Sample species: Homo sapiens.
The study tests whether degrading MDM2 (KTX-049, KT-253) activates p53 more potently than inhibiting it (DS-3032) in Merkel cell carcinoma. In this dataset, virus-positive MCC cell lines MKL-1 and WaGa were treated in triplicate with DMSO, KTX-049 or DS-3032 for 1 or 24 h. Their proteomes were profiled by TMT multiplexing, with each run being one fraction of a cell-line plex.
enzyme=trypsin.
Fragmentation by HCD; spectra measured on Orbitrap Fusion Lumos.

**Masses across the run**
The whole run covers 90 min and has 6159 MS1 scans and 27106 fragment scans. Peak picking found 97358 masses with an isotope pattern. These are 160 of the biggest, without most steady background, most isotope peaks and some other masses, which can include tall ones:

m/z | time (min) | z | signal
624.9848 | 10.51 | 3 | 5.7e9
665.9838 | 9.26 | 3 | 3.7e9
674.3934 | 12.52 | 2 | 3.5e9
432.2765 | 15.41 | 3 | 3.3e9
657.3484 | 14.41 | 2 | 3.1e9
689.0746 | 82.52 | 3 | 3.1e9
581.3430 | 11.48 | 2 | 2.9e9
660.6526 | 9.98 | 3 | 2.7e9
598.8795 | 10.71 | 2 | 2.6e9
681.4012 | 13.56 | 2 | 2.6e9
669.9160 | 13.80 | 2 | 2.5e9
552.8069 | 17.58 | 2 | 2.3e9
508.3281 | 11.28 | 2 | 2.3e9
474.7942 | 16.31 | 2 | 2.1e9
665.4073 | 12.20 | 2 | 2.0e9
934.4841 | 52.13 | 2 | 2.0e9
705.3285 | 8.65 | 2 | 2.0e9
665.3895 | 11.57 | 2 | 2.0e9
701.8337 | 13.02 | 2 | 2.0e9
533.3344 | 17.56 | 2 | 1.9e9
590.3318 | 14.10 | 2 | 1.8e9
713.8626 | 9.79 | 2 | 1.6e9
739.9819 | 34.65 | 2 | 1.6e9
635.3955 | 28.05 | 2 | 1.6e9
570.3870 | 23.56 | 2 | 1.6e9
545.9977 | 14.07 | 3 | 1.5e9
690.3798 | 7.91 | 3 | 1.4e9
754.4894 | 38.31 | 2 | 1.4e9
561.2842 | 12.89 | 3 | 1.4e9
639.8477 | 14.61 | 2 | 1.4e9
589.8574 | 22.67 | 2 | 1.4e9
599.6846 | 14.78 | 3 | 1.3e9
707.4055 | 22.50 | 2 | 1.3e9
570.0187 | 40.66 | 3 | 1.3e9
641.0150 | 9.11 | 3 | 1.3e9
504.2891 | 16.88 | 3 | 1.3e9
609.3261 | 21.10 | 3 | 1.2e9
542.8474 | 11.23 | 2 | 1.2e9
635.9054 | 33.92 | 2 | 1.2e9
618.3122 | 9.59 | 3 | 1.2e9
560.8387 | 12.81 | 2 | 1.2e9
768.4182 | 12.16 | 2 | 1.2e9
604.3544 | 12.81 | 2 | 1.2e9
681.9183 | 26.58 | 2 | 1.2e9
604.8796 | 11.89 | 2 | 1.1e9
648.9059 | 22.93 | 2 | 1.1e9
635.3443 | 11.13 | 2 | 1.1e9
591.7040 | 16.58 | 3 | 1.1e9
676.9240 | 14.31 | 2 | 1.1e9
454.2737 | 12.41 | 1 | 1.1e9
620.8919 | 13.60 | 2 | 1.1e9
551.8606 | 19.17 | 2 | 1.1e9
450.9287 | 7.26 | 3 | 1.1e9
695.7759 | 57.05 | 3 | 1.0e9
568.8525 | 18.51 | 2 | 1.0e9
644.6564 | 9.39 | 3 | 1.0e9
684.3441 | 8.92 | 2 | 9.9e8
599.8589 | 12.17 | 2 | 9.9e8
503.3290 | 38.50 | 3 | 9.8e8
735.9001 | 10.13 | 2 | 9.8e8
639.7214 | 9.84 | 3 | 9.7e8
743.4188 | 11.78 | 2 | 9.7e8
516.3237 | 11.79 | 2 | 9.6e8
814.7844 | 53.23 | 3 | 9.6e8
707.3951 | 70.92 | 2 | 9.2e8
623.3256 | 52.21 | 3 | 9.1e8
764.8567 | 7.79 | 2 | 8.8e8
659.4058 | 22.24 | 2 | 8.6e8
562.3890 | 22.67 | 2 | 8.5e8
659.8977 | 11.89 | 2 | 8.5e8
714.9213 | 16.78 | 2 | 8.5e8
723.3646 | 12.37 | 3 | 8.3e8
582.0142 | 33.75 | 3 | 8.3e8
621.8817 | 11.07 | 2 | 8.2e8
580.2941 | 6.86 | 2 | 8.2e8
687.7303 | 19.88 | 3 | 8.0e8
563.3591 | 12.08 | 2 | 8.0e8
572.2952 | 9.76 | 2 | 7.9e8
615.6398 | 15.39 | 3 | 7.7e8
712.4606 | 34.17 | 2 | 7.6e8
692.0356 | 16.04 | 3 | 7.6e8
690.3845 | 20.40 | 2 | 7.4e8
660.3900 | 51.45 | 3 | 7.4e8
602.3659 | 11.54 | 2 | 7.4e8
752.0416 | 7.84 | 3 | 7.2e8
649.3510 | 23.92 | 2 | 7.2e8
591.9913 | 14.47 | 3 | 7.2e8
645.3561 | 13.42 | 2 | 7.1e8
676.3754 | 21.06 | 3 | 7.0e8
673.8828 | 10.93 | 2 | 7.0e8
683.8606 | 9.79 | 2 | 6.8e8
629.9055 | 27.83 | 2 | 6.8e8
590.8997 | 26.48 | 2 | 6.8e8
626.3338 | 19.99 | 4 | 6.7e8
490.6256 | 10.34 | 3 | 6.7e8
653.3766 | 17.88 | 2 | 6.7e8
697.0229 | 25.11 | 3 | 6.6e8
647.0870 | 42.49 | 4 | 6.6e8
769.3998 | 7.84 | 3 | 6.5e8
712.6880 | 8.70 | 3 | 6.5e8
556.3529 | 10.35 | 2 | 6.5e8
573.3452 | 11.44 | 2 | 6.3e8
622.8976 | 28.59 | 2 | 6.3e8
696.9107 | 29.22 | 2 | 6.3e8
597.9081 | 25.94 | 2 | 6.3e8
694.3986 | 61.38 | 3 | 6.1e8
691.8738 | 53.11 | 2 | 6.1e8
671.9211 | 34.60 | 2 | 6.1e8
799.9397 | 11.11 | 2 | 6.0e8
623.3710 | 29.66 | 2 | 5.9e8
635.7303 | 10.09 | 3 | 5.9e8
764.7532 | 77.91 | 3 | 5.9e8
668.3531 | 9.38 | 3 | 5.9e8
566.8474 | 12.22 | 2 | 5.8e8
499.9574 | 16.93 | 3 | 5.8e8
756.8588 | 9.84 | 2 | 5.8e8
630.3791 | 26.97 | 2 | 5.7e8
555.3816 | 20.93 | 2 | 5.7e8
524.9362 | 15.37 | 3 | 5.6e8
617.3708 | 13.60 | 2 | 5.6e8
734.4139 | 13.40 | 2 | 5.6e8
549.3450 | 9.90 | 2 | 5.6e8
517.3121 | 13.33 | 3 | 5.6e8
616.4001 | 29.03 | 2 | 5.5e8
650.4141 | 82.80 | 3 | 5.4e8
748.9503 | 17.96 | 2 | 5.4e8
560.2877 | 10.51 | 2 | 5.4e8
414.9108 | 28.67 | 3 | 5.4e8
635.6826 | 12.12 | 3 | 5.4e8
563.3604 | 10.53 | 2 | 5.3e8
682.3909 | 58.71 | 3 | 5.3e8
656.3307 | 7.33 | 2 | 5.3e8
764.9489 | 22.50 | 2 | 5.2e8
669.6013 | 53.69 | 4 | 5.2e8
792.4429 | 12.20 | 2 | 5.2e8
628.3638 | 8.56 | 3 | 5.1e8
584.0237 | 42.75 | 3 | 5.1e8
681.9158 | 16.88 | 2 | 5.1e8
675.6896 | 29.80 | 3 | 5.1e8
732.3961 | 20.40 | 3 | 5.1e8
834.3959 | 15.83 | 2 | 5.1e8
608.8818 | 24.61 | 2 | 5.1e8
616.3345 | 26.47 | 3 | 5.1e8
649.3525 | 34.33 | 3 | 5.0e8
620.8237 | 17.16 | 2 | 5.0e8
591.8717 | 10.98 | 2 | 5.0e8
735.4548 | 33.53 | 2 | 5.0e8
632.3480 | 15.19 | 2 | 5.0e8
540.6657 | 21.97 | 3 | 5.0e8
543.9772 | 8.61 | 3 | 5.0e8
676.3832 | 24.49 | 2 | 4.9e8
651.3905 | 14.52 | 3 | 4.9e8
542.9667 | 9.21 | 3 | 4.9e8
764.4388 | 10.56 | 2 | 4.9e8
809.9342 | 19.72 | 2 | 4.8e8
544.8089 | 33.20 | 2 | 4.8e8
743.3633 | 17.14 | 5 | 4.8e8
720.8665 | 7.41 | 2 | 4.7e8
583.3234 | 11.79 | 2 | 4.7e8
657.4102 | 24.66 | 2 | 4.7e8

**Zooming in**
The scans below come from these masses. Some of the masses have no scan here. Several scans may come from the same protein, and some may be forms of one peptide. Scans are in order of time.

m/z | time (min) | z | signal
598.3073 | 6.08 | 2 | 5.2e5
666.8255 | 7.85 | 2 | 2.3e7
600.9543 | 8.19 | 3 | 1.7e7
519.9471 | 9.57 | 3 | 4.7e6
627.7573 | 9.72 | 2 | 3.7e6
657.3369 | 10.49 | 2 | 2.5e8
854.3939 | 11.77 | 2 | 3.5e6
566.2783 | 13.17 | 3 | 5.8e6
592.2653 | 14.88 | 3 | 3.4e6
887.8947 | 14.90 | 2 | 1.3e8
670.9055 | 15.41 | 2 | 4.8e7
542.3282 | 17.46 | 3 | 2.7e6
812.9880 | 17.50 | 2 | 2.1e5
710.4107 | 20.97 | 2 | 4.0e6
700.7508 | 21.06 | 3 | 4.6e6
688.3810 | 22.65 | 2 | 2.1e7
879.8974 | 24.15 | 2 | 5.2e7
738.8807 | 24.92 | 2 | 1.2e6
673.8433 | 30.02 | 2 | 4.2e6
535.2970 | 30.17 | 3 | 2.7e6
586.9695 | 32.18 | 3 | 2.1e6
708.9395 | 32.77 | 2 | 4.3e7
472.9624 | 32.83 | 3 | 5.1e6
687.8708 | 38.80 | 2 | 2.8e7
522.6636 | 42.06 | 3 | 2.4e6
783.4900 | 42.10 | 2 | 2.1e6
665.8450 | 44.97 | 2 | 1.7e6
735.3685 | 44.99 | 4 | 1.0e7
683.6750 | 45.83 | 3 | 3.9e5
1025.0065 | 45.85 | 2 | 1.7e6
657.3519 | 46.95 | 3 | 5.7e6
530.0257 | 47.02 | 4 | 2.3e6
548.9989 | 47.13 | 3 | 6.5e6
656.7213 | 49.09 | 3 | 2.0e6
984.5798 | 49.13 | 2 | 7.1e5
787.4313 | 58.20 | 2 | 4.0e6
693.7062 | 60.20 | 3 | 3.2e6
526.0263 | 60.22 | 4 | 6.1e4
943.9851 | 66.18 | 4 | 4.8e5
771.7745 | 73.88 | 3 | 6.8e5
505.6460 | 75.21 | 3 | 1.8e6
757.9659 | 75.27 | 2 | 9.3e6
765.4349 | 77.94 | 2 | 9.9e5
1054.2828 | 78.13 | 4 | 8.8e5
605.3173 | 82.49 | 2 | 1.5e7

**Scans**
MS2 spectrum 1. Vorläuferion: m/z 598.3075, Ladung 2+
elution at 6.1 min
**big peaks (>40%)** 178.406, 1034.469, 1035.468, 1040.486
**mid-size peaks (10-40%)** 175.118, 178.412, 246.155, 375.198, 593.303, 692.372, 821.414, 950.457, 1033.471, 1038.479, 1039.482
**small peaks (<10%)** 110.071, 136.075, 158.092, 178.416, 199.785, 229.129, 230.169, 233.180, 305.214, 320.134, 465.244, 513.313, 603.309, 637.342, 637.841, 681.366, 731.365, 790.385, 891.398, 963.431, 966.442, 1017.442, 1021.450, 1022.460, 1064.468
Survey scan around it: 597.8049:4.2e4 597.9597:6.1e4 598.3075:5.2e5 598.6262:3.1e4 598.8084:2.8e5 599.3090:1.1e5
Fragment assignments: 246.16 [y2], 175.12 [y1], 950.46 [b5], 821.41 [b4], 375.20 [y3], 593.30 [b2], 692.37 [b3], 465.24 [b1], 158.09 [y1-17], 731.37 [y6], 229.13 [y2-17], 603.31 [y5], 305.21 [intact tag]
Assignment: (+304.21)-C(+57.02)QVEEAR 99%

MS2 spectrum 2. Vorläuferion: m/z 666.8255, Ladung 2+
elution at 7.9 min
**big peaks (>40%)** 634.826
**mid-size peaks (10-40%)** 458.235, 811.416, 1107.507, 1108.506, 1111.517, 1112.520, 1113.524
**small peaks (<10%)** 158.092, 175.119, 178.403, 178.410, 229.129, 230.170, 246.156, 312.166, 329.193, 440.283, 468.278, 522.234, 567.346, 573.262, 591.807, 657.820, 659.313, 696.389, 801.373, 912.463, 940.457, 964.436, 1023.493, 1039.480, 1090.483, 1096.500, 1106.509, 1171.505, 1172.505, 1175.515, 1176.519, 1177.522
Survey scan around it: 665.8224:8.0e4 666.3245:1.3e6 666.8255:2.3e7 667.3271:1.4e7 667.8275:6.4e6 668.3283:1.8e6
Fragment assignments: 634.83 [p-64^2], 458.24 [y4-64], 811.42 [b4], 940.46 [b5], 175.12 [y1], 468.28 [b1], 522.23 [y4], 329.19 [y3-64], 696.39 [b3], 567.35 [b2], 573.26 [y5-64], 912.46 [a5], 801.37 [y7-64], 246.16 [y2], 440.28 [a1], 158.09 [y1-17], 1023.49 [b6-64], 229.13 [y2-17], 657.82 [p-18^2]
Assignment: (+304.21)-YVEDEM(+15.99)AR 99%

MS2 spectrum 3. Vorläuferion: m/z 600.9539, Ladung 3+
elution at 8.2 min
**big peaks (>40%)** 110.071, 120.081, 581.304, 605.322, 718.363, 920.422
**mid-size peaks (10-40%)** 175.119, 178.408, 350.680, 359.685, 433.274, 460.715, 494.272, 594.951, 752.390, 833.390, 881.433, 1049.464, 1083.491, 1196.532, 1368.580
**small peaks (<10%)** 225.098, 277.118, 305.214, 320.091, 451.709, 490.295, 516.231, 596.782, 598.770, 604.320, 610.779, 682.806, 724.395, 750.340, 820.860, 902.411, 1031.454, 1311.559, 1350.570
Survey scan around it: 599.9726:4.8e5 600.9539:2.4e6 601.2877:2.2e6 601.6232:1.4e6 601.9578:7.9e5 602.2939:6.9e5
Fragment assignments: 605.32 [b3], 581.30 [y5], 718.36 [y6], 920.42 [y8], 120.08 [imm F], 110.07 [imm H], 1083.49 [b7], 494.27 [y4], 752.39 [b4], 175.12 [y1], 359.69 [y6^2], 1368.58 [y12], 1049.46 [y9], 833.39 [y7], 433.27 [b1], 881.43 [b5], 1196.53 [y10], 350.68 [y6-18^2], 460.72 [y8^2], 594.95 [p-18^3], 598.77 [y10^2], 490.30 [b2], 225.10 [int. HS], 902.41 [y8-18], 724.40 [a4], 451.71 [y8-18^2], 682.81 [b10^2], 1031.45 [y9-18], 277.12 [int. FE], 1350.57 [y12-18], 610.78 [b8^2], 305.21 [intact tag], 516.23 [y9-18^2], 1311.56 [y11]
Assignment: (+304.21)-QGDFESDHSGYVR 99%

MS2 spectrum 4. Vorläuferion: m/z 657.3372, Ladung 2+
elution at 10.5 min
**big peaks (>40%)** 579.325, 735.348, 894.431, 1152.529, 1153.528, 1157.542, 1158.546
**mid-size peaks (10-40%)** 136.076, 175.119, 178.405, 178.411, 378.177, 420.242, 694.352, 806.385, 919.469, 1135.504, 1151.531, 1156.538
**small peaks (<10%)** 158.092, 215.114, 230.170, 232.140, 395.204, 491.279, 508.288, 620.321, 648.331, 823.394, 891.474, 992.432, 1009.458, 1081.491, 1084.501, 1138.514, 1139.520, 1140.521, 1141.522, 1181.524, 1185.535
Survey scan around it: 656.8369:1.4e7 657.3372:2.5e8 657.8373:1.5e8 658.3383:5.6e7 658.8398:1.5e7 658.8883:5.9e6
Fragment assignments: 579.33 [y5], 894.43 [y8], 735.35 [b4], 806.39 [b5], 919.47 [b6], 175.12 [y1], 378.18 [y3-17], 694.35 [y6], 420.24 [b1], 136.08 [imm Y], 395.20 [y3], 158.09 [y1-17], 620.32 [b3], 232.14 [y2], 508.29 [y4], 648.33 [p-18^2], 215.11 [y2-17], 823.39 [y7], 891.47 [a6], 491.28 [b2]
Assignment: (+304.21)-DAEDAIYGR 99%

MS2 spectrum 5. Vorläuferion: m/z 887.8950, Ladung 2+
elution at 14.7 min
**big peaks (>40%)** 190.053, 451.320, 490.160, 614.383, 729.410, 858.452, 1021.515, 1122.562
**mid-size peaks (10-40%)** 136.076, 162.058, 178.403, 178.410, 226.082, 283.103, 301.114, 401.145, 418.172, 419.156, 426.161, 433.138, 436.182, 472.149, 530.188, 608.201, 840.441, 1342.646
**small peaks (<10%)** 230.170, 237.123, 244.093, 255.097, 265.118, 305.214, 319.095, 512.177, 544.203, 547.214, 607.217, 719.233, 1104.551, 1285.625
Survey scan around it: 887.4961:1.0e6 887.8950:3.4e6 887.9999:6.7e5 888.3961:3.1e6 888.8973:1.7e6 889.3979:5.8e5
Fragment assignments: 490.16 [b4], 614.38 [y2], 1122.56 [y6], 858.45 [y4], 1021.52 [y5], 729.41 [y3], 451.32 [y1], 190.05 [b1], 426.16 [b4-64], 136.08 [imm Y], 226.08 [int. EN-18], 840.44 [y4-18], 301.11 [int. ENG], 433.14 [b3], 1342.65 [y8], 283.10 [int. ENG-18], 472.15 [b4-18], 436.18 [int. NGYT], 162.06 [a1], 1285.63 [y7], 237.12 [int. YT-28], 1104.55 [y6-18], 319.10 [b2], 305.21 [intact tag], 265.12 [int. YT], 255.10 [b2-64], 244.09 [int. EN]
Assignment: (+42.01)-M(+15.99)ENGYTYEDYK(+304.21) 99%

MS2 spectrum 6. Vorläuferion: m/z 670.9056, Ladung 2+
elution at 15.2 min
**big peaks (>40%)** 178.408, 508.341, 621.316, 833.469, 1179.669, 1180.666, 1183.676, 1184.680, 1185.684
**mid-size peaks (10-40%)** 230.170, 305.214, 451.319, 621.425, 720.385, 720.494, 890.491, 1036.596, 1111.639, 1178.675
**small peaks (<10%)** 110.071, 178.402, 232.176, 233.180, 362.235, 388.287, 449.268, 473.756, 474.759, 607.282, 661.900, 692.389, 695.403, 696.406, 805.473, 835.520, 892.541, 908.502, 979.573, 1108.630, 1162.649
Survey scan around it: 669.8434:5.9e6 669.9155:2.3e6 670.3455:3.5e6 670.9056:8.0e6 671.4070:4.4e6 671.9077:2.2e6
Fragment assignments: 621.32 [b4], 508.34 [y2], 833.47 [b6], 720.39 [b5], 621.43 [y3], 720.49 [y4], 451.32 [y1], 890.49 [b7], 305.21 [intact tag], 362.24 [b1], 892.54 [y6], 979.57 [y7], 449.27 [b2], 692.39 [a5], 805.47 [a6], 835.52 [y5], 661.90 [p-18^2]
Assignment: (+304.21)-GSGDVLGK(+304.21) 99%

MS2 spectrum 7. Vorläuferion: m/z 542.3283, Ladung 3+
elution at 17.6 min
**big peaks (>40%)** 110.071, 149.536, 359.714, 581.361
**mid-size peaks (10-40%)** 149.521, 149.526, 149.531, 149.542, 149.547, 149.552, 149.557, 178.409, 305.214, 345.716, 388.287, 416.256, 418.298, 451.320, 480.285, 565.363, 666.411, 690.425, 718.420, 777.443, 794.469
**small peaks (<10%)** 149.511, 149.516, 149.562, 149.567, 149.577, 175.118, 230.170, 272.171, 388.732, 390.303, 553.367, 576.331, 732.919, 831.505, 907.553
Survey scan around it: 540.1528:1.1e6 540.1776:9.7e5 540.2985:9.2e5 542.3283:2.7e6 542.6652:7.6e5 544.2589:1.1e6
Fragment assignments: 581.36 [b2], 359.71 [b3^2], 110.07 [imm H], 666.41 [y3], 718.42 [b3], 418.30 [b1], 451.32 [y1], 565.36 [y2], 794.47 [y4], 777.44 [y4-17], 305.21 [intact tag], 690.43 [a3], 480.29 [b5^2], 416.26 [b4^2], 907.55 [y5], 553.37 [a2], 390.30 [a1], 388.73 [y4-18^2], 831.51 [b4]
Assignment: (+304.21)-LYHLQTNK(+304.21) 99%

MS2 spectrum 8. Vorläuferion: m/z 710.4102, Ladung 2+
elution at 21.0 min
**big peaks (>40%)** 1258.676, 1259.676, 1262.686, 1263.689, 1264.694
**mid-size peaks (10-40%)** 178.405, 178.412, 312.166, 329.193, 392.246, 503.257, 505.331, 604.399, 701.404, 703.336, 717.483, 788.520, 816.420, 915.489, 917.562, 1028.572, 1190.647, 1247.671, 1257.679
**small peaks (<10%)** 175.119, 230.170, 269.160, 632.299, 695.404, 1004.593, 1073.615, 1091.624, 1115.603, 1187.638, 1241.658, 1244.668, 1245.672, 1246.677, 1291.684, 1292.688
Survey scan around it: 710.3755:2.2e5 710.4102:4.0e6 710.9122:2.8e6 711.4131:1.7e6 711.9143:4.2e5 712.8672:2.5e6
Fragment assignments: 503.26 [y5], 604.40 [b3], 312.17 [y3-17], 717.48 [b4], 816.42 [y8], 917.56 [b6], 1028.57 [y10], 701.40 [p-18^2], 329.19 [y3], 505.33 [b2], 788.52 [b5], 392.25 [b1], 915.49 [y9], 703.34 [y7], 175.12 [y1], 1073.62 [b8-18], 1004.59 [b7], 1091.62 [b8], 632.30 [y6]
Assignment: (+304.21)-SLVLAESSPGR 99%

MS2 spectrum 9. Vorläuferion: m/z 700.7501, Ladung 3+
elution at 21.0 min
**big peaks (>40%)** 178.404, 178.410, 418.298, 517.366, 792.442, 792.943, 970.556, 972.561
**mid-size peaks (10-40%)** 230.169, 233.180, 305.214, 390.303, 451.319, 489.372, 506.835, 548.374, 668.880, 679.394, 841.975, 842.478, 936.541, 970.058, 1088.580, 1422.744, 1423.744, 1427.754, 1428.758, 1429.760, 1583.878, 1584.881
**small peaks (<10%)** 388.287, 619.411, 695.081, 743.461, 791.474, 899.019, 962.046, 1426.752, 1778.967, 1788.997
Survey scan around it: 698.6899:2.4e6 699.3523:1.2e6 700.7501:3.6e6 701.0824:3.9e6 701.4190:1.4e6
Fragment assignments: 418.30 [b1], 451.32 [y1], 305.21 [intact tag], 842.48 [y9^2 isotope], 506.84 [y3^2], 390.30 [a1], 841.98 [y9^2]
Assignment: (+304.21)-LEAAHFDEK(+304.21)K(+304.21) 45%

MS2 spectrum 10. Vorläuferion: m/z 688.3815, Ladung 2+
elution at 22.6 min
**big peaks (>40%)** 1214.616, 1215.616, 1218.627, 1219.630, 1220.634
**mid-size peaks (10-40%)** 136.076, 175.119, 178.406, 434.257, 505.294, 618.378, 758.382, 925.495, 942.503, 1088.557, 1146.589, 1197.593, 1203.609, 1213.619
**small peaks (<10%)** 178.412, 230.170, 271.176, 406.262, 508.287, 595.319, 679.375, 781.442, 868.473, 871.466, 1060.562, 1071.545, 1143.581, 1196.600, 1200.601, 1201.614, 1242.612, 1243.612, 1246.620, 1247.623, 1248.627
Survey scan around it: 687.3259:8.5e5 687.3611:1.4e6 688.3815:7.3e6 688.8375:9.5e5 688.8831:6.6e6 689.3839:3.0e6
Fragment assignments: 942.50 [y8], 175.12 [y1], 925.50 [b6], 618.38 [b3], 136.08 [imm Y], 1088.56 [b7], 505.29 [b2], 434.26 [b1], 758.38 [y6], 781.44 [b4], 271.18 [y2-17], 1060.56 [a7], 871.47 [y7], 679.38 [p-18^2], 868.47 [b5], 595.32 [y5], 508.29 [y4], 406.26 [a1]
Assignment: (+304.21)-EAIYSGYIR 99%

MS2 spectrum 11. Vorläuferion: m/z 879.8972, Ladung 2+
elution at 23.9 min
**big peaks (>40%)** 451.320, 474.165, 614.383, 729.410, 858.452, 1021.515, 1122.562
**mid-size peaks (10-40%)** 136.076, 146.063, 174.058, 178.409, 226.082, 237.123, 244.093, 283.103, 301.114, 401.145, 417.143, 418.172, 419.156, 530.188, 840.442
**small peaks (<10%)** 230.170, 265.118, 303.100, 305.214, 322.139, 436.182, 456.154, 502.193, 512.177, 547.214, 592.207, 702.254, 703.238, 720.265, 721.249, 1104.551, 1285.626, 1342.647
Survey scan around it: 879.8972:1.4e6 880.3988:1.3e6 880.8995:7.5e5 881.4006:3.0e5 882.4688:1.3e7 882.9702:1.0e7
Relative to scan 5, this peptide measures about 16.00 Da lighter. Shared peaks include scan 5's y1, y2, y3, y4, y5, y6, y7 and y8. Moved by the same mass: scan 5's b1 to 174.06, b2 to 303.10, b3 to 417.14, b4 to 474.17.
Fragment assignments: 474.17 [b4], 614.38 [y2], 451.32 [y1], 858.45 [y4], 1122.56 [y6], 729.41 [y3], 1021.52 [y5], 226.08 [int. EN-18], 136.08 [imm Y], 417.14 [b3], 174.06 [b1], 301.11 [int. ENG], 244.09 [int. EN], 146.06 [a1], 840.44 [y4-18], 283.10 [int. ENG-18], 237.12 [int. YT-28], 265.12 [int. YT], 303.10 [b2], 456.15 [b4-18], 1104.55 [y6-18], 1285.63 [y7], 322.14 [int. GYT], 436.18 [int. NGYT], 720.27 [b6-18], 305.21 [intact tag], 721.25 [b6-17], 1342.65 [y8]
Assignment: (+42.01)-MENGYTYEDYK(+304.21) 99%

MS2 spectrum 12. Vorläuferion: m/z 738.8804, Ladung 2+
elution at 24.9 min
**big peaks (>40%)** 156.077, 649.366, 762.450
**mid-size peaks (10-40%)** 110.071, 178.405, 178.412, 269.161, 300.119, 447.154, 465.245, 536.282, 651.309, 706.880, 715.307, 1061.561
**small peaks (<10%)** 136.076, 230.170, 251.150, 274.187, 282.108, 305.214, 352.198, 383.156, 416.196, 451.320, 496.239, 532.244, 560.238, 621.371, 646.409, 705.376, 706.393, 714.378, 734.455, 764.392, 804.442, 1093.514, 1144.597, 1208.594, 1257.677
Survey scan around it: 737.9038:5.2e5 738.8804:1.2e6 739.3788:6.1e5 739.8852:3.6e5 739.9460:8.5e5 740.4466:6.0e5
Fragment assignments: 762.45 [b4], 156.08 [y1], 649.37 [b3], 706.88 [p-64^2], 651.31 [y6-64], 110.07 [imm H], 536.28 [b2], 715.31 [y6], 1061.56 [b7], 269.16 [y2], 300.12 [int. PSD], 447.15 [int. PSDM(+15.99)], 465.25 [b1], 734.46 [a4], 1144.60 [b8-64], 621.37 [a3], 560.24 [int. PSDM(+15.99)L], 1257.68 [b9-64], 282.11 [int. PSD-18], 1208.59 [b8], 352.20 [y3-64], 764.39 [y7-64], 416.20 [y3], 251.15 [y2-18], 305.21 [intact tag]
Assignment: (+304.21)-C(+57.02)AIIPSDM(+15.99)LH 99%

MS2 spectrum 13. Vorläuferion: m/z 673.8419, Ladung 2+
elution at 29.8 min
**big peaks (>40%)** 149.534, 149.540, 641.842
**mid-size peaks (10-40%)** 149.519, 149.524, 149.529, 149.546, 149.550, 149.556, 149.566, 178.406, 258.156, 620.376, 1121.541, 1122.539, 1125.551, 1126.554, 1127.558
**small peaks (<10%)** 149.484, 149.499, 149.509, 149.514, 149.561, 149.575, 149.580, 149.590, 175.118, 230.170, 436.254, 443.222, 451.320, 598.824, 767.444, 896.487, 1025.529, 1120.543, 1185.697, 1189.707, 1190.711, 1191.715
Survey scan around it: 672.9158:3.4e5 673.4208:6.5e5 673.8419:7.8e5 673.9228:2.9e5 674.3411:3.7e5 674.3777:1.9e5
Fragment assignments: 641.84 [p-64^2], 258.16 [y2-64], 620.38 [b3], 1025.53 [b6], 896.49 [b5], 436.25 [b1], 175.12 [y1], 767.44 [b4]
Assignment: (+304.21)-MLAFEEM(+15.99)R 90%

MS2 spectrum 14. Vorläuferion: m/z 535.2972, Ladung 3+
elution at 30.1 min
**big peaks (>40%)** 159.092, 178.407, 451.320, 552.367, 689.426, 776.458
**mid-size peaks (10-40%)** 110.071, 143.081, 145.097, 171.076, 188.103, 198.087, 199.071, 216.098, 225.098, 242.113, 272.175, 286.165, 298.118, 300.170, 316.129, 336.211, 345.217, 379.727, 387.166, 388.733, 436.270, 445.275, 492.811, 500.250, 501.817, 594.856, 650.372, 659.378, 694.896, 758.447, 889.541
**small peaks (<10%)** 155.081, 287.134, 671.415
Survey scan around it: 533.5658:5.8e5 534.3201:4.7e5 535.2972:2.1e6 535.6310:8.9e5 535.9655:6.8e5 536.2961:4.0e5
Fragment assignments: 552.37 [y2], 776.46 [y4], 451.32 [y1], 159.09 [imm W], 689.43 [y3], 216.10 [b2], 388.73 [y4^2], 889.54 [y5], 188.10 [a2], 345.22 [y3^2], 501.82 [y6^2], 379.73 [y4-18^2], 594.86 [y7^2], 387.17 [int. AEW], 445.28 [y5^2], 110.07 [imm H], 336.21 [y3-18^2], 225.10 [int. SH], 694.90 [y9^2], 199.07 [b2-17], 659.38 [y8^2], 272.18 [int. WL-28], 650.37 [y8-18^2], 198.09 [b2-18], 316.13 [int. EW], 436.27 [y5-18^2], 492.81 [y6-18^2], 758.45 [y4-18], 300.17 [int. WL], 500.25 [int. AEWL], 298.12 [int. EW-18], 671.42 [y3-18], 287.13 [b3]
Assignment: NTAEWLLSHTK(+304.21) 99%

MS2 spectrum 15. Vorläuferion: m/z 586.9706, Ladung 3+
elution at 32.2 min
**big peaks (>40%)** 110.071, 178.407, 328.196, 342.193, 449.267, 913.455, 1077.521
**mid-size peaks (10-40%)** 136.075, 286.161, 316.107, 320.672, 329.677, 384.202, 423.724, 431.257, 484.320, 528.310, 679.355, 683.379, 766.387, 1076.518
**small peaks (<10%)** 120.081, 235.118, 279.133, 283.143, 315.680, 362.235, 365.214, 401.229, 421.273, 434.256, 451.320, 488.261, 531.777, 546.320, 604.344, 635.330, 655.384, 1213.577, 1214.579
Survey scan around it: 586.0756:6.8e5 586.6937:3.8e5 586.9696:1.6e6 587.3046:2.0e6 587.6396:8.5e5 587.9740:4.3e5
Fragment assignments: 449.27 [b2], 342.19 [b4^2], 913.46 [y7], 110.07 [imm H], 1077.52 [y8 isotope], 1076.52 [y8], 766.39 [y6], 679.36 [y5], 431.26 [b2-18], 136.08 [imm Y], 683.38 [b4], 528.31 [b3-18], 423.72 [b5^2], 279.13 [y2], 120.08 [imm F], 546.32 [b3], 235.12 [int. PH], 401.23 [int. PFR], 1214.58 [y9 isotope], 421.27 [a2], 362.24 [b1], 1213.58 [y9], 488.26 [int. SPFR], 283.14 [y4-17^2], 655.38 [a4]
Assignment: (+304.21)-GSPHYFSPFRPY 99%

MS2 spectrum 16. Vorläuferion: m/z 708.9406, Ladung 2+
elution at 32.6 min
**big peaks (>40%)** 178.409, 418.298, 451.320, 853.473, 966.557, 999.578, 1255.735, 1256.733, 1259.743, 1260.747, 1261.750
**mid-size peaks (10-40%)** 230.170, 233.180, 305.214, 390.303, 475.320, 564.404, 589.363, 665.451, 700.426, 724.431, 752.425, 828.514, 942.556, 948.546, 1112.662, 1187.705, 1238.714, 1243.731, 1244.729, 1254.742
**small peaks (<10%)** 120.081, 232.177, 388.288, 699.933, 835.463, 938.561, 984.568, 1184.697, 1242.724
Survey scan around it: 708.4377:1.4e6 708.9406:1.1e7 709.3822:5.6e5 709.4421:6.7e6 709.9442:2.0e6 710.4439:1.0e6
Fragment assignments: 451.32 [y1], 999.58 [y6], 418.30 [b1], 853.47 [b5], 966.56 [b6], 665.45 [y3], 752.43 [b4], 564.40 [y2], 589.36 [b3], 305.21 [intact tag], 828.51 [y4], 390.30 [a1], 700.43 [p-17^2], 724.43 [a4], 475.32 [b2], 942.56 [y5], 948.55 [b6-18], 938.56 [a6], 835.46 [b5-18], 699.93 [p-18^2]
Assignment: (+304.21)-LGNYTLK(+304.21) 99%

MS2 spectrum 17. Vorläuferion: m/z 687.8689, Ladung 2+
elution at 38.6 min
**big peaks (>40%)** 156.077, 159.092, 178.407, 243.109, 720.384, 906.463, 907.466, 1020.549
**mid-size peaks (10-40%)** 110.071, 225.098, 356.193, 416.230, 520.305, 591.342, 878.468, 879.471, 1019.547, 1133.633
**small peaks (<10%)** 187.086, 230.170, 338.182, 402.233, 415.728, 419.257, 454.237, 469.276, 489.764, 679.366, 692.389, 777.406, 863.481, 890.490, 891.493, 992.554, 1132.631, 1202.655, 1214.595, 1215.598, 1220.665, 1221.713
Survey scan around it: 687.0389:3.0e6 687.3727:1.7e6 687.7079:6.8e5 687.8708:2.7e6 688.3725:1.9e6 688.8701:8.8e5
Fragment assignments: 156.08 [y1], 720.38 [b4], 243.11 [y2], 159.09 [imm W], 906.46 [b5], 110.07 [imm H], 225.10 [y2-18], 1019.55 [b6], 591.34 [b3], 356.19 [y3], 520.31 [b2], 878.47 [a5], 419.26 [b1], 1132.63 [b7], 692.39 [a4], 469.28 [y4], 338.18 [y3-18]
Assignment: (+304.21)-NTAEWLLSH 99%

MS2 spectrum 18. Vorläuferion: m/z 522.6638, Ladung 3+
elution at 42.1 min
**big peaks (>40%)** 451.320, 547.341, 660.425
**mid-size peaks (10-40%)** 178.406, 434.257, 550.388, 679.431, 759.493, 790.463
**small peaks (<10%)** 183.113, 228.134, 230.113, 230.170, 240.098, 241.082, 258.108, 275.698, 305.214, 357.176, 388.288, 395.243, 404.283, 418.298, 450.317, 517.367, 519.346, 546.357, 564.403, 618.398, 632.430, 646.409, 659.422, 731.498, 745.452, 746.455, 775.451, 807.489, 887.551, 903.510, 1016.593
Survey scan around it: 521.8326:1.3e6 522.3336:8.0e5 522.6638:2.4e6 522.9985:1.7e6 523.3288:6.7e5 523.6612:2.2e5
Fragment assignments: 660.43 [b3], 451.32 [y1], 547.34 [b2], 550.39 [y2], 759.49 [b4], 679.43 [y3], 434.26 [b1], 790.46 [y4-17], 395.24 [y4-18^2], 632.43 [a3], 807.49 [y4], 258.11 [int. QE], 240.10 [int. QE-18], 887.55 [b5], 228.13 [int. VQ], 305.21 [intact tag], 519.35 [a2], 1016.59 [b6], 731.50 [a4], 230.11 [int. QE-28], 357.18 [int. VQE], 275.70 [y2^2]
Assignment: (+304.21)-ELLVQEVK(+304.21) 99%

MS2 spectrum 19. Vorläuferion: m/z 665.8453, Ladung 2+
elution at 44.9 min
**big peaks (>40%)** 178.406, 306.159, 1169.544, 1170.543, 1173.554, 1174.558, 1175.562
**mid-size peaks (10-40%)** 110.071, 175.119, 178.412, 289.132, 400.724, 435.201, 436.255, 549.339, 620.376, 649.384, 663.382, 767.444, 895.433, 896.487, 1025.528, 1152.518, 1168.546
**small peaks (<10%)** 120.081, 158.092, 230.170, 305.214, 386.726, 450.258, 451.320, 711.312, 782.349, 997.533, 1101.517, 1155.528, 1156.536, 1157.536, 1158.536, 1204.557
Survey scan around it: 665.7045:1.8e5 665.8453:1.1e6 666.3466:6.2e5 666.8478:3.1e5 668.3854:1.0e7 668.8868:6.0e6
Compared with scan 13, this peptide measures about 15.99 Da lighter. The peaks in common include scan 13's b1, b3, b4, b5, b6 and y1.
Fragment assignments: 306.16 [y2], 620.38 [b3], 175.12 [y1], 1025.53 [b6], 436.26 [b1], 896.49 [b5], 549.34 [b2], 435.20 [y3], 767.44 [b4], 895.43 [y7], 289.13 [y2-17], 782.35 [y6], 158.09 [y1-17], 120.08 [imm F], 305.21 [intact tag], 711.31 [y5], 997.53 [a6]
Assignment: (+304.21)-MLAFEEMR 99%

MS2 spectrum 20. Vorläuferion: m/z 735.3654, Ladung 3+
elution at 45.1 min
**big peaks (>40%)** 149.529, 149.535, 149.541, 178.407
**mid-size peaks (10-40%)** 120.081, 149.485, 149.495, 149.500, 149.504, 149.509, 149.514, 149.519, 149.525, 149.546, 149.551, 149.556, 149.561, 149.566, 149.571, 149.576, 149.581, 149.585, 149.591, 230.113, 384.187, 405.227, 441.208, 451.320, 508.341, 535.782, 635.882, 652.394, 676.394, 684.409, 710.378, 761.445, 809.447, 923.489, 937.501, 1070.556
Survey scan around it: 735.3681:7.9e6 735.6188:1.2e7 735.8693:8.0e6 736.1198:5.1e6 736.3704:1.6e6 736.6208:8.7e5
Fragment assignments: no ion series assigned
Assignment: unidentified

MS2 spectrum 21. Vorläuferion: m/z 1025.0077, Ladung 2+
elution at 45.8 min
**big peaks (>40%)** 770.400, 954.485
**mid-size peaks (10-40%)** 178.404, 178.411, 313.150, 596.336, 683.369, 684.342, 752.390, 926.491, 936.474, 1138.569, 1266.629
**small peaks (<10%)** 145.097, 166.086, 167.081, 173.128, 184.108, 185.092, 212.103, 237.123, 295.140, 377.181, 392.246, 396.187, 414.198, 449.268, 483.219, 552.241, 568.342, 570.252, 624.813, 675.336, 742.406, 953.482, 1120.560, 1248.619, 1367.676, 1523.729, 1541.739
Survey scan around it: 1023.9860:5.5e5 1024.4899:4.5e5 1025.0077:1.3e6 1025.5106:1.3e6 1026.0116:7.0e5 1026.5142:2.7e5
Fragment assignments: 954.49 [b7], 770.40 [b5], 683.37 [b4], 596.34 [b3], 752.39 [b5-18], 1266.63 [b10], 1138.57 [b9], 936.47 [b7-18], 926.49 [a7], 313.15 [int. PSQ], 742.41 [a5], 414.20 [int. PSQT], 295.14 [int. PSQ-18], 1367.68 [b11], 237.12 [y2], 392.25 [b1], 377.18 [y4-18], 568.34 [a3], 167.08 [int. SP-18], 1523.73 [b13-18], 1541.74 [b13], 1248.62 [b10-18], 449.27 [b2], 1120.56 [b9-18], 166.09 [y1], 185.09 [int. SP]
Assignment: (+304.21)-SGFSSPSPSQTSSLGTAF 99%

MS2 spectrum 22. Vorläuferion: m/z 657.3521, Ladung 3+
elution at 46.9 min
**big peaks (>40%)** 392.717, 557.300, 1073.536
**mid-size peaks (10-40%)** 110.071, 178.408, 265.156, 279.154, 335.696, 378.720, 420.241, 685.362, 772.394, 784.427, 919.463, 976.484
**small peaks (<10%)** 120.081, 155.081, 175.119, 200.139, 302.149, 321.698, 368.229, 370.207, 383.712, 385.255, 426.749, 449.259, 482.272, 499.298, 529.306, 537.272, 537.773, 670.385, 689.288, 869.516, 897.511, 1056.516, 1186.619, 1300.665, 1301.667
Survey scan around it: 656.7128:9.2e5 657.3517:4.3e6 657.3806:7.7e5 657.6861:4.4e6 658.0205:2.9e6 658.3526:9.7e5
Fragment assignments: 392.72 [b4^2], 1073.54 [y10], 557.30 [b2], 279.15 [b2^2], 976.48 [y9], 420.24 [b1], 772.39 [y7], 335.70 [b3^2], 784.43 [b4], 110.07 [imm H], 685.36 [y6], 919.46 [y8], 449.26 [b5^2], 499.30 [y4], 537.77 [y10^2 isotope], 670.39 [b3], 1301.67 [y12 isotope], 529.31 [a2], 897.51 [b5], 1300.67 [y12], 537.27 [y10^2], 385.26 [y3], 383.71 [b4-18^2], 175.12 [y1], 155.08 [int. PG], 1186.62 [y11], 1056.52 [y10-17], 368.23 [y3-17], 120.08 [imm F], 869.52 [a5], 302.15 [int. PGF], 482.27 [y4-17]
Assignment: (+304.21)-DHINLPGFSGQ(+0.98)NPLR 95%

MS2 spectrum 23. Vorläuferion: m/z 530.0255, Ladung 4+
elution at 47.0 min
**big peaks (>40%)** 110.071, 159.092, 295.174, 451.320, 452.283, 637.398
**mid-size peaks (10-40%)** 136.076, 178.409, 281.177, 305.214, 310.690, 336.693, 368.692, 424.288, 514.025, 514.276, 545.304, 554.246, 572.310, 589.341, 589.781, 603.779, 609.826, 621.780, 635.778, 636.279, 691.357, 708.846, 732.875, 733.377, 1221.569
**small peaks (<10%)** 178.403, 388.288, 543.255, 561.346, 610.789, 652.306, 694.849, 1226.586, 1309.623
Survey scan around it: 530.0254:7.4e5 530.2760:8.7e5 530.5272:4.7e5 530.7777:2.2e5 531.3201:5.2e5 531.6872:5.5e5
Fragment assignments: 452.28 [b1], 110.07 [imm H], 451.32 [y1], 637.40 [y2], 295.17 [b2^2], 159.09 [imm W], 636.28 [b7^2 isotope], 691.36 [y8^2], 635.78 [b7^2], 589.34 [b2], 424.29 [a1], 514.28 [p-64^4 isotope], 305.21 [intact tag], 136.08 [imm Y], 609.83 [y7^2], 368.69 [b3^2], 514.03 [p-64^4], 310.69 [y2-17^2], 554.25 [b6^2], 561.35 [a2]
Assignment: (+304.21)-FHM(+15.99)YEGYPLWK(+304.21) with a sodium ion in place of a proton (+21.982 Da); the site is not settled 90%

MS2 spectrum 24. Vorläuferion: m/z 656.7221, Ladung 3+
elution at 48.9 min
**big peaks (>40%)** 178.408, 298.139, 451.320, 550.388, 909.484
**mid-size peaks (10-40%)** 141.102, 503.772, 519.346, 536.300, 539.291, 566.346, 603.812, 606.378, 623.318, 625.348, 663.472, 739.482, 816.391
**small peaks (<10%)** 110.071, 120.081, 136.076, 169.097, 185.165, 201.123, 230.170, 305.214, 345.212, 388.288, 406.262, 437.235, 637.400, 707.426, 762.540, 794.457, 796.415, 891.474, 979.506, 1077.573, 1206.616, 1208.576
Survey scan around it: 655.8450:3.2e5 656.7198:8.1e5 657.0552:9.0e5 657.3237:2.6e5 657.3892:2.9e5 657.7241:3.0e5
Fragment assignments: 909.48 [b6], 451.32 [y1], 550.39 [y2], 298.14 [int. PAE], 663.47 [y3], 519.35 [b2], 606.38 [b3], 141.10 [int. PA-28], 169.10 [int. PA], 406.26 [b1], 1206.62 [b9], 762.54 [y4], 794.46 [b5], 707.43 [b4], 891.47 [b6-18], 1077.57 [b8], 305.21 [intact tag], 201.12 [int. IS]
Assignment: (+304.21)-TISTSDPAEVLVK(+304.21) 99%

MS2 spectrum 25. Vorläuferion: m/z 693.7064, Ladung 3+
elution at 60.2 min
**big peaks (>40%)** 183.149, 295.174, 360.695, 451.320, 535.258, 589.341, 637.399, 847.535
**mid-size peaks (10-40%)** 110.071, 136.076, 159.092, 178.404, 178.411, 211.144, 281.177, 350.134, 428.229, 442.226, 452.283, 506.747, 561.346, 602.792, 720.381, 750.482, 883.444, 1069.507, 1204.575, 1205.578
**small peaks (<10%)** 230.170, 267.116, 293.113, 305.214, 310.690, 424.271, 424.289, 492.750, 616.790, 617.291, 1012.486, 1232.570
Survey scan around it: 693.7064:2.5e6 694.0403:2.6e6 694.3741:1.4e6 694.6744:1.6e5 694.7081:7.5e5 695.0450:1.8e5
Compared with scan 23, this peptide measures about 37.98 Da lighter. Recurring here: that scan's b1, b2, b2^2, y1 and y2. Shifted by that mass, divided by the ion's charge: that scan's b6^2 to 535.26, b7^2 to 616.79.
Fragment assignments: 637.40 [y2], 589.34 [b2], 451.32 [y1], 535.26 [b6^2], 295.17 [b2^2], 847.54 [y4], 360.70 [b3^2], 183.15 [int. PL-28], 452.28 [b1], 720.38 [b3], 136.08 [imm Y], 750.48 [y3], 506.75 [b5^2], 442.23 [b4^2], 1069.51 [b6], 1205.58 [a7 isotope], 350.13 [int. YEG], 1204.58 [a7], 110.07 [imm H], 561.35 [a2], 159.09 [imm W], 883.44 [b4], 211.14 [int. PL], 1232.57 [b7], 305.21 [intact tag], 424.27 [y4^2], 1012.49 [b5], 617.29 [b7^2 isotope], 616.79 [b7^2], 293.11 [int. YE], 424.29 [a1], 310.69 [y2-17^2]
Assignment: (+304.21)-FHMYEGYPLWK(+304.21) 99%

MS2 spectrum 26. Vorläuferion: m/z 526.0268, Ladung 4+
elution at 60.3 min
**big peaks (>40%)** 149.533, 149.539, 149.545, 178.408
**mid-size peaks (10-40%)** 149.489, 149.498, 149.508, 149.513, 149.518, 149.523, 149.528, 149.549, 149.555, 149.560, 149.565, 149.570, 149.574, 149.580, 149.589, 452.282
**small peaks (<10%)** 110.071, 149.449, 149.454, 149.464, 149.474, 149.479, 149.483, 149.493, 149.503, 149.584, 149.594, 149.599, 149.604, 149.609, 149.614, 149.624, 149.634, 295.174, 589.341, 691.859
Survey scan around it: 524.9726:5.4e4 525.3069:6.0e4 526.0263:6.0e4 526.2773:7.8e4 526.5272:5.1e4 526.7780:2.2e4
Fragment assignments: no ion series assigned
Assignment: no confident match

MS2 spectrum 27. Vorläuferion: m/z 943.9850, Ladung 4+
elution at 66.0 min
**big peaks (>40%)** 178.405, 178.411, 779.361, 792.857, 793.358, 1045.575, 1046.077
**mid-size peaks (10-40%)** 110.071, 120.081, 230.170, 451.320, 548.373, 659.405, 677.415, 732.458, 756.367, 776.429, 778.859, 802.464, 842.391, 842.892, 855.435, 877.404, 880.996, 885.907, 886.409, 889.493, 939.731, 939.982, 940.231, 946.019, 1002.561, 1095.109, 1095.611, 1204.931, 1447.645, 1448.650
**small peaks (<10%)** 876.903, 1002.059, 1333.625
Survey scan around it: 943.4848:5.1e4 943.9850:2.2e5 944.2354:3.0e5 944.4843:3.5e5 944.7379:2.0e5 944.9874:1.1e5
Fragment assignments: 1046.08 [y16^2 isotope], 793.36 [b10^2 isotope], 1045.58 [y16^2], 792.86 [b10^2], 1095.61 [y17^2 isotope], 940.23 [p-17^4 2nd isotope], 548.37 [y2], 855.44 [b4], 110.07 [imm H], 1448.65 [b9 isotope], 842.89 [b11^2 isotope], 939.98 [p-17^4 isotope], 1095.11 [y17^2], 756.37 [b3], 1447.65 [b9], 881.00 [y13^2], 842.39 [b11^2], 677.42 [y3], 939.73 [p-17^4], 886.41 [b12^2 isotope], 120.08 [imm F], 889.49 [y5], 659.41 [y3-18], 877.40 [b12-18^2 isotope], 451.32 [y1], 885.91 [b12^2], 876.90 [b12-18^2], 1002.06 [y15^2]
Assignment: (+304.21)-YC(+57.02)QVSFQDDHVSLESAFTVRPLPDEPK(+304.21) 90%

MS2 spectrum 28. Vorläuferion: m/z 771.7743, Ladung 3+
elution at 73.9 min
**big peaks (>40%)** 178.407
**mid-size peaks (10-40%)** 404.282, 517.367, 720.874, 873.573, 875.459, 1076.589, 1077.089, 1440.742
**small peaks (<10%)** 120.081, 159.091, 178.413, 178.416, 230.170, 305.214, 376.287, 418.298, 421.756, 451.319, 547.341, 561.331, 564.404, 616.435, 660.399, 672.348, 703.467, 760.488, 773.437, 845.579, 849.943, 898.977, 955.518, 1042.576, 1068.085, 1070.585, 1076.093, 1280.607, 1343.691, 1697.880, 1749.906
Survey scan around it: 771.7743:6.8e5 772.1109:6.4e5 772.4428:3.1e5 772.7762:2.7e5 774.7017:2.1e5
Fragment assignments: 720.87 [y10^2], 404.28 [b1], 1440.74 [y10], 873.57 [b6], 517.37 [b2], 760.49 [b5], 564.40 [y2], 955.52 [y15^2], 616.44 [b3], 451.32 [y1], 305.21 [intact tag], 1343.69 [y9], 845.58 [a6], 376.29 [a1], 159.09 [imm W], 898.98 [y14^2], 703.47 [b4], 1697.88 [y13], 1749.91 [b14], 672.35 [y9^2]
Assignment: (+304.21)-VLVSGLPPSGSWQDLK(+304.21) + a sodium ion in place of a proton (+21.982 Da) (site open) 90%

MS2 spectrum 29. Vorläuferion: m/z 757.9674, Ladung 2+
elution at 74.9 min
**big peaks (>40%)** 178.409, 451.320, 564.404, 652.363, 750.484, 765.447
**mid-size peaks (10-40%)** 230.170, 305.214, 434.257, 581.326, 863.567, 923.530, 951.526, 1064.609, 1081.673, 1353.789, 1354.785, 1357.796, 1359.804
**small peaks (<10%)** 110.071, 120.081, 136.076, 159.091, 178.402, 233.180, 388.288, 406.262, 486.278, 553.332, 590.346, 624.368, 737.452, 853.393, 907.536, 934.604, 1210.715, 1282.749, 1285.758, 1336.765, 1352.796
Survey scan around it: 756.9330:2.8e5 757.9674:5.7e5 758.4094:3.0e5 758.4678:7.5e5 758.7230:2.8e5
Fragment assignments: 765.45 [b4], 451.32 [y1], 652.36 [b3], 750.48 [y3], 564.40 [y2], 951.53 [b5], 434.26 [b1], 1064.61 [b6], 581.33 [b2], 863.57 [y4], 305.21 [intact tag], 1081.67 [y6], 923.53 [a5], 934.60 [y5], 737.45 [a4], 624.37 [a3], 120.08 [imm F], 406.26 [a1], 553.33 [a2], 159.09 [imm W]
Assignment: (+304.21)-EFALWLK(+304.21) 99%

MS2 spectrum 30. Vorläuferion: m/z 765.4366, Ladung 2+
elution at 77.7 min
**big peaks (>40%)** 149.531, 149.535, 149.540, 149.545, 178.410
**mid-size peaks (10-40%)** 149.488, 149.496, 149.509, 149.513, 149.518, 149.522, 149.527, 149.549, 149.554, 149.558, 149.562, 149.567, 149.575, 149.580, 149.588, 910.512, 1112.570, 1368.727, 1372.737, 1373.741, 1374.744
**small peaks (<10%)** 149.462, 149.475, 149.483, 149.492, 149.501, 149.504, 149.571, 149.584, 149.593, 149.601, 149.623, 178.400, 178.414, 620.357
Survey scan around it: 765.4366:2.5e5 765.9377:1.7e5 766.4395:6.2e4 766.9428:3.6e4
Fragment assignments: 910.51 [y8], 1112.57 [y10], 620.36 [b3]
Assignment: (+304.21)-ISDFGLATVFR 60%

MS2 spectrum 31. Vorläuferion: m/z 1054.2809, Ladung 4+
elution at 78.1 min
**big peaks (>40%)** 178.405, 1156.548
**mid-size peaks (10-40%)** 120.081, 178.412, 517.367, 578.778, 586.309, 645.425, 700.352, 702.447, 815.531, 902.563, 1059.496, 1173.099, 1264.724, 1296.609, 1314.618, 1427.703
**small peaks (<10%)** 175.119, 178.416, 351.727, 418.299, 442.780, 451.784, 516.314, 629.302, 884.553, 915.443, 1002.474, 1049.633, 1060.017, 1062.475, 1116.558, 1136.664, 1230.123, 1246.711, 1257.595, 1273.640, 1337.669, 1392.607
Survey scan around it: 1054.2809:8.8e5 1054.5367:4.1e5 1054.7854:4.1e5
Fragment assignments: 1156.55 [y10], 1314.62 [y12], 578.78 [y10^2], 815.53 [b5], 702.45 [b4], 586.31 [y4], 1059.50 [y9], 1264.72 [b9], 1173.10 [b18^2], 1427.70 [y13], 517.37 [b2], 902.56 [b6], 120.08 [imm F], 645.43 [b3], 700.35 [y5], 1337.67 [b21^2], 884.55 [b6-18], 1136.66 [b8], 1257.60 [y11], 1116.56 [b17^2], 1246.71 [b9-18], 1002.47 [y8], 418.30 [b1], 915.44 [y7], 629.30 [y11^2], 1273.64 [b20^2], 175.12 [y1], 1060.02 [b16^2], 1049.63 [b7], 1230.12 [b19^2]
Assignment: (+304.21)-LVQGISFSQPTC(+57.02)PDHM(+15.99)LLNSQLLGTPGSSQNPWQR 99%

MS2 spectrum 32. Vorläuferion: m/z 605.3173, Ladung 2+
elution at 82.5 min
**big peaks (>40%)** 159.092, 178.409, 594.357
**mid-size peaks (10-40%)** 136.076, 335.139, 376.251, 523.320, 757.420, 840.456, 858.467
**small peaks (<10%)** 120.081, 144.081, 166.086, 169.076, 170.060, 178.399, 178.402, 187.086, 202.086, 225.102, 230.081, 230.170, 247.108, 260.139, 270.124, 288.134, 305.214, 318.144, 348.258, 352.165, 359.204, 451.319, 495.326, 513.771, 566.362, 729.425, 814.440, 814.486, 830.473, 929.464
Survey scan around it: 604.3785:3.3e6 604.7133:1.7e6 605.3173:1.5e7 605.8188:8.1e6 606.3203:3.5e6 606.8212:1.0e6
Fragment assignments: 159.09 [imm W], 594.36 [b3], 757.42 [b4], 840.46 [b5-18], 523.32 [b2], 376.25 [b1], 136.08 [imm Y], 858.47 [b5], 120.08 [imm F], 729.43 [a4], 260.14 [int. TW-28], 288.13 [int. TW], 830.47 [a5], 566.36 [a3], 305.21 [intact tag], 352.17 [y2], 166.09 [y1], 495.33 [a2], 348.26 [a1], 270.12 [int. TW-18]
Assignment: (+304.21)-AFAYTWF 99%

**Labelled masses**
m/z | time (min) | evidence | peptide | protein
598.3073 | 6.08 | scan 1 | (+304.21)-C(+57.02)QVEEAR | SMCHD1
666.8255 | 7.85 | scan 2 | (+304.21)-YVEDEM(+15.99)AR | SMCHD1
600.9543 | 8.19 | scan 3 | (+304.21)-QGDFESDHSGYVR | SMCHD1
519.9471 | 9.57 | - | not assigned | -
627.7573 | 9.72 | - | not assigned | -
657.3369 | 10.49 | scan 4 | (+304.21)-DAEDAIYGR | SRSF9
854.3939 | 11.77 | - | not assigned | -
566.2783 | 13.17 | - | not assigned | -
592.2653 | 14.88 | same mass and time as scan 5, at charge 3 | (+42.01)-M(+15.99)ENGYTYEDYK(+304.21) | PNP
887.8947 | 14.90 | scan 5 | (+42.01)-M(+15.99)ENGYTYEDYK(+304.21) | PNP
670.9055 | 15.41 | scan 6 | (+304.21)-GSGDVLGK(+304.21) | SMCHD1
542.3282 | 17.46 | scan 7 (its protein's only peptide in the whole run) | (+304.21)-LYHLQTNK(+304.21) | GALNT11 (rests on one peptide)
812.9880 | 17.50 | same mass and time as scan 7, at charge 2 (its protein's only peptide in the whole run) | (+304.21)-LYHLQTNK(+304.21) | GALNT11 (rests on one peptide)
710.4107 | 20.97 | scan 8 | (+304.21)-SLVLAESSPGR | SMCHD1
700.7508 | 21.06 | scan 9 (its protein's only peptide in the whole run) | (+304.21)-LEAAHFDEK(+304.21)K(+304.21) (only a guess) | DDX49, if the peptide is right (rests on one peptide)
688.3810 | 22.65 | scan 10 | (+304.21)-EAIYSGYIR | SMCHD1
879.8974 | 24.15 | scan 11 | (+42.01)-MENGYTYEDYK(+304.21) | PNP
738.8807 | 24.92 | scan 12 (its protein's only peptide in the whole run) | (+304.21)-C(+57.02)AIIPSDM(+15.99)LH | BANP (rests on one peptide)
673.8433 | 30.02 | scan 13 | (+304.21)-MLAFEEM(+15.99)R | CCP110
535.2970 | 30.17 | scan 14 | NTAEWLLSHTK(+304.21) | PNP
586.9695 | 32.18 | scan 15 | (+304.21)-GSPHYFSPFRPY | SRSF9
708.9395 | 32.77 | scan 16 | (+304.21)-LGNYTLK(+304.21) | SMCHD1
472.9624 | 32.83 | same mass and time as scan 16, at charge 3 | (+304.21)-LGNYTLK(+304.21) | SMCHD1
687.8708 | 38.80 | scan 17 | (+304.21)-NTAEWLLSH | PNP
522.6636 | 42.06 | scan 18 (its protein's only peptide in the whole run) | (+304.21)-ELLVQEVK(+304.21) | RGL2 (rests on one peptide)
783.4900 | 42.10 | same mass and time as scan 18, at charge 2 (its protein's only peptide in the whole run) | (+304.21)-ELLVQEVK(+304.21) | RGL2 (rests on one peptide)
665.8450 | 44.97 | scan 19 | (+304.21)-MLAFEEMR | CCP110
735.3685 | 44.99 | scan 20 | not assigned | -
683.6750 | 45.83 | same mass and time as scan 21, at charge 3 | (+304.21)-SGFSSPSPSQTSSLGTAF | NFIA
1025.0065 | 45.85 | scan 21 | (+304.21)-SGFSSPSPSQTSSLGTAF | NFIA
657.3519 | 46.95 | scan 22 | (+304.21)-DHINLPGFSGQ(+0.98)NPLR | PNP
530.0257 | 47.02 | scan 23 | (+304.21)-FHM(+15.99)YEGYPLWK(+304.21) plus a sodium ion in place of a proton (+21.982 Da), site not determined | PNP
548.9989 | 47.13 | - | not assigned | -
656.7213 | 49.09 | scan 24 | (+304.21)-TISTSDPAEVLVK(+304.21) | MTDH
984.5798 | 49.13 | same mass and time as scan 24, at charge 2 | (+304.21)-TISTSDPAEVLVK(+304.21) | MTDH
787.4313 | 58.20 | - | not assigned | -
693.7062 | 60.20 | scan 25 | (+304.21)-FHMYEGYPLWK(+304.21) | PNP
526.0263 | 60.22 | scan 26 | not assigned | -
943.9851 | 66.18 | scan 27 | (+304.21)-YC(+57.02)QVSFQDDHVSLESAFTVRPLPDEPK(+304.21) | SMCHD1
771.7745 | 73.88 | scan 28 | (+304.21)-VLVSGLPPSGSWQDLK(+304.21) with a sodium ion in place of a proton (+21.982 Da); the site is not settled | SRSF9
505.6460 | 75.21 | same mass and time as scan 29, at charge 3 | (+304.21)-EFALWLK(+304.21) | SMCHD1
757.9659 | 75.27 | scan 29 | (+304.21)-EFALWLK(+304.21) | SMCHD1
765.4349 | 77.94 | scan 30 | (+304.21)-ISDFGLATVFR (uncertain) | CHEK1, if the peptide is right
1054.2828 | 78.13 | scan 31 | (+304.21)-LVQGISFSQPTC(+57.02)PDHM(+15.99)LLNSQLLGTPGSSQNPWQR | CHEK1
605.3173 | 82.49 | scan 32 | (+304.21)-AFAYTWF | NFIA (or a close relative)

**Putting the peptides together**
- Scans 1, 2, 3, 6, 8, 10, 16, 27 and 29: 9 peptides of Structural maintenance of chromosomes flexible hinge domain-containing protein 1 (SMCHD1, A6NHR9). These scans cover residues 208-220, 280-288, 558-564, 681-688, 785-791, 1123-1149, 1574-1584, 1656-1662 and 1718-1725 of its 2005 residues.
- Scans 4, 15 and 28: 3 peptides of Serine/arginine-rich splicing factor 9 (SRSF9, Q13242). These scans cover residues 64-72, 113-128 and 210-221 of its 221 residues.
- Scans 5, 11, 14, 17, 22, 23 and 25: 5 peptides of Purine nucleoside phosphorylase (PNP, P00491). These scans cover residues 1-22, 85-95 and 134-148 of its 289 residues.
- Scans 21 and 32: 2 peptides of Nuclear factor 1 A-type (NFIA, Q12857). These scans cover residues 25-31 and 329-346 of its 509 residues. 1 of the peptides could also come from a close relative.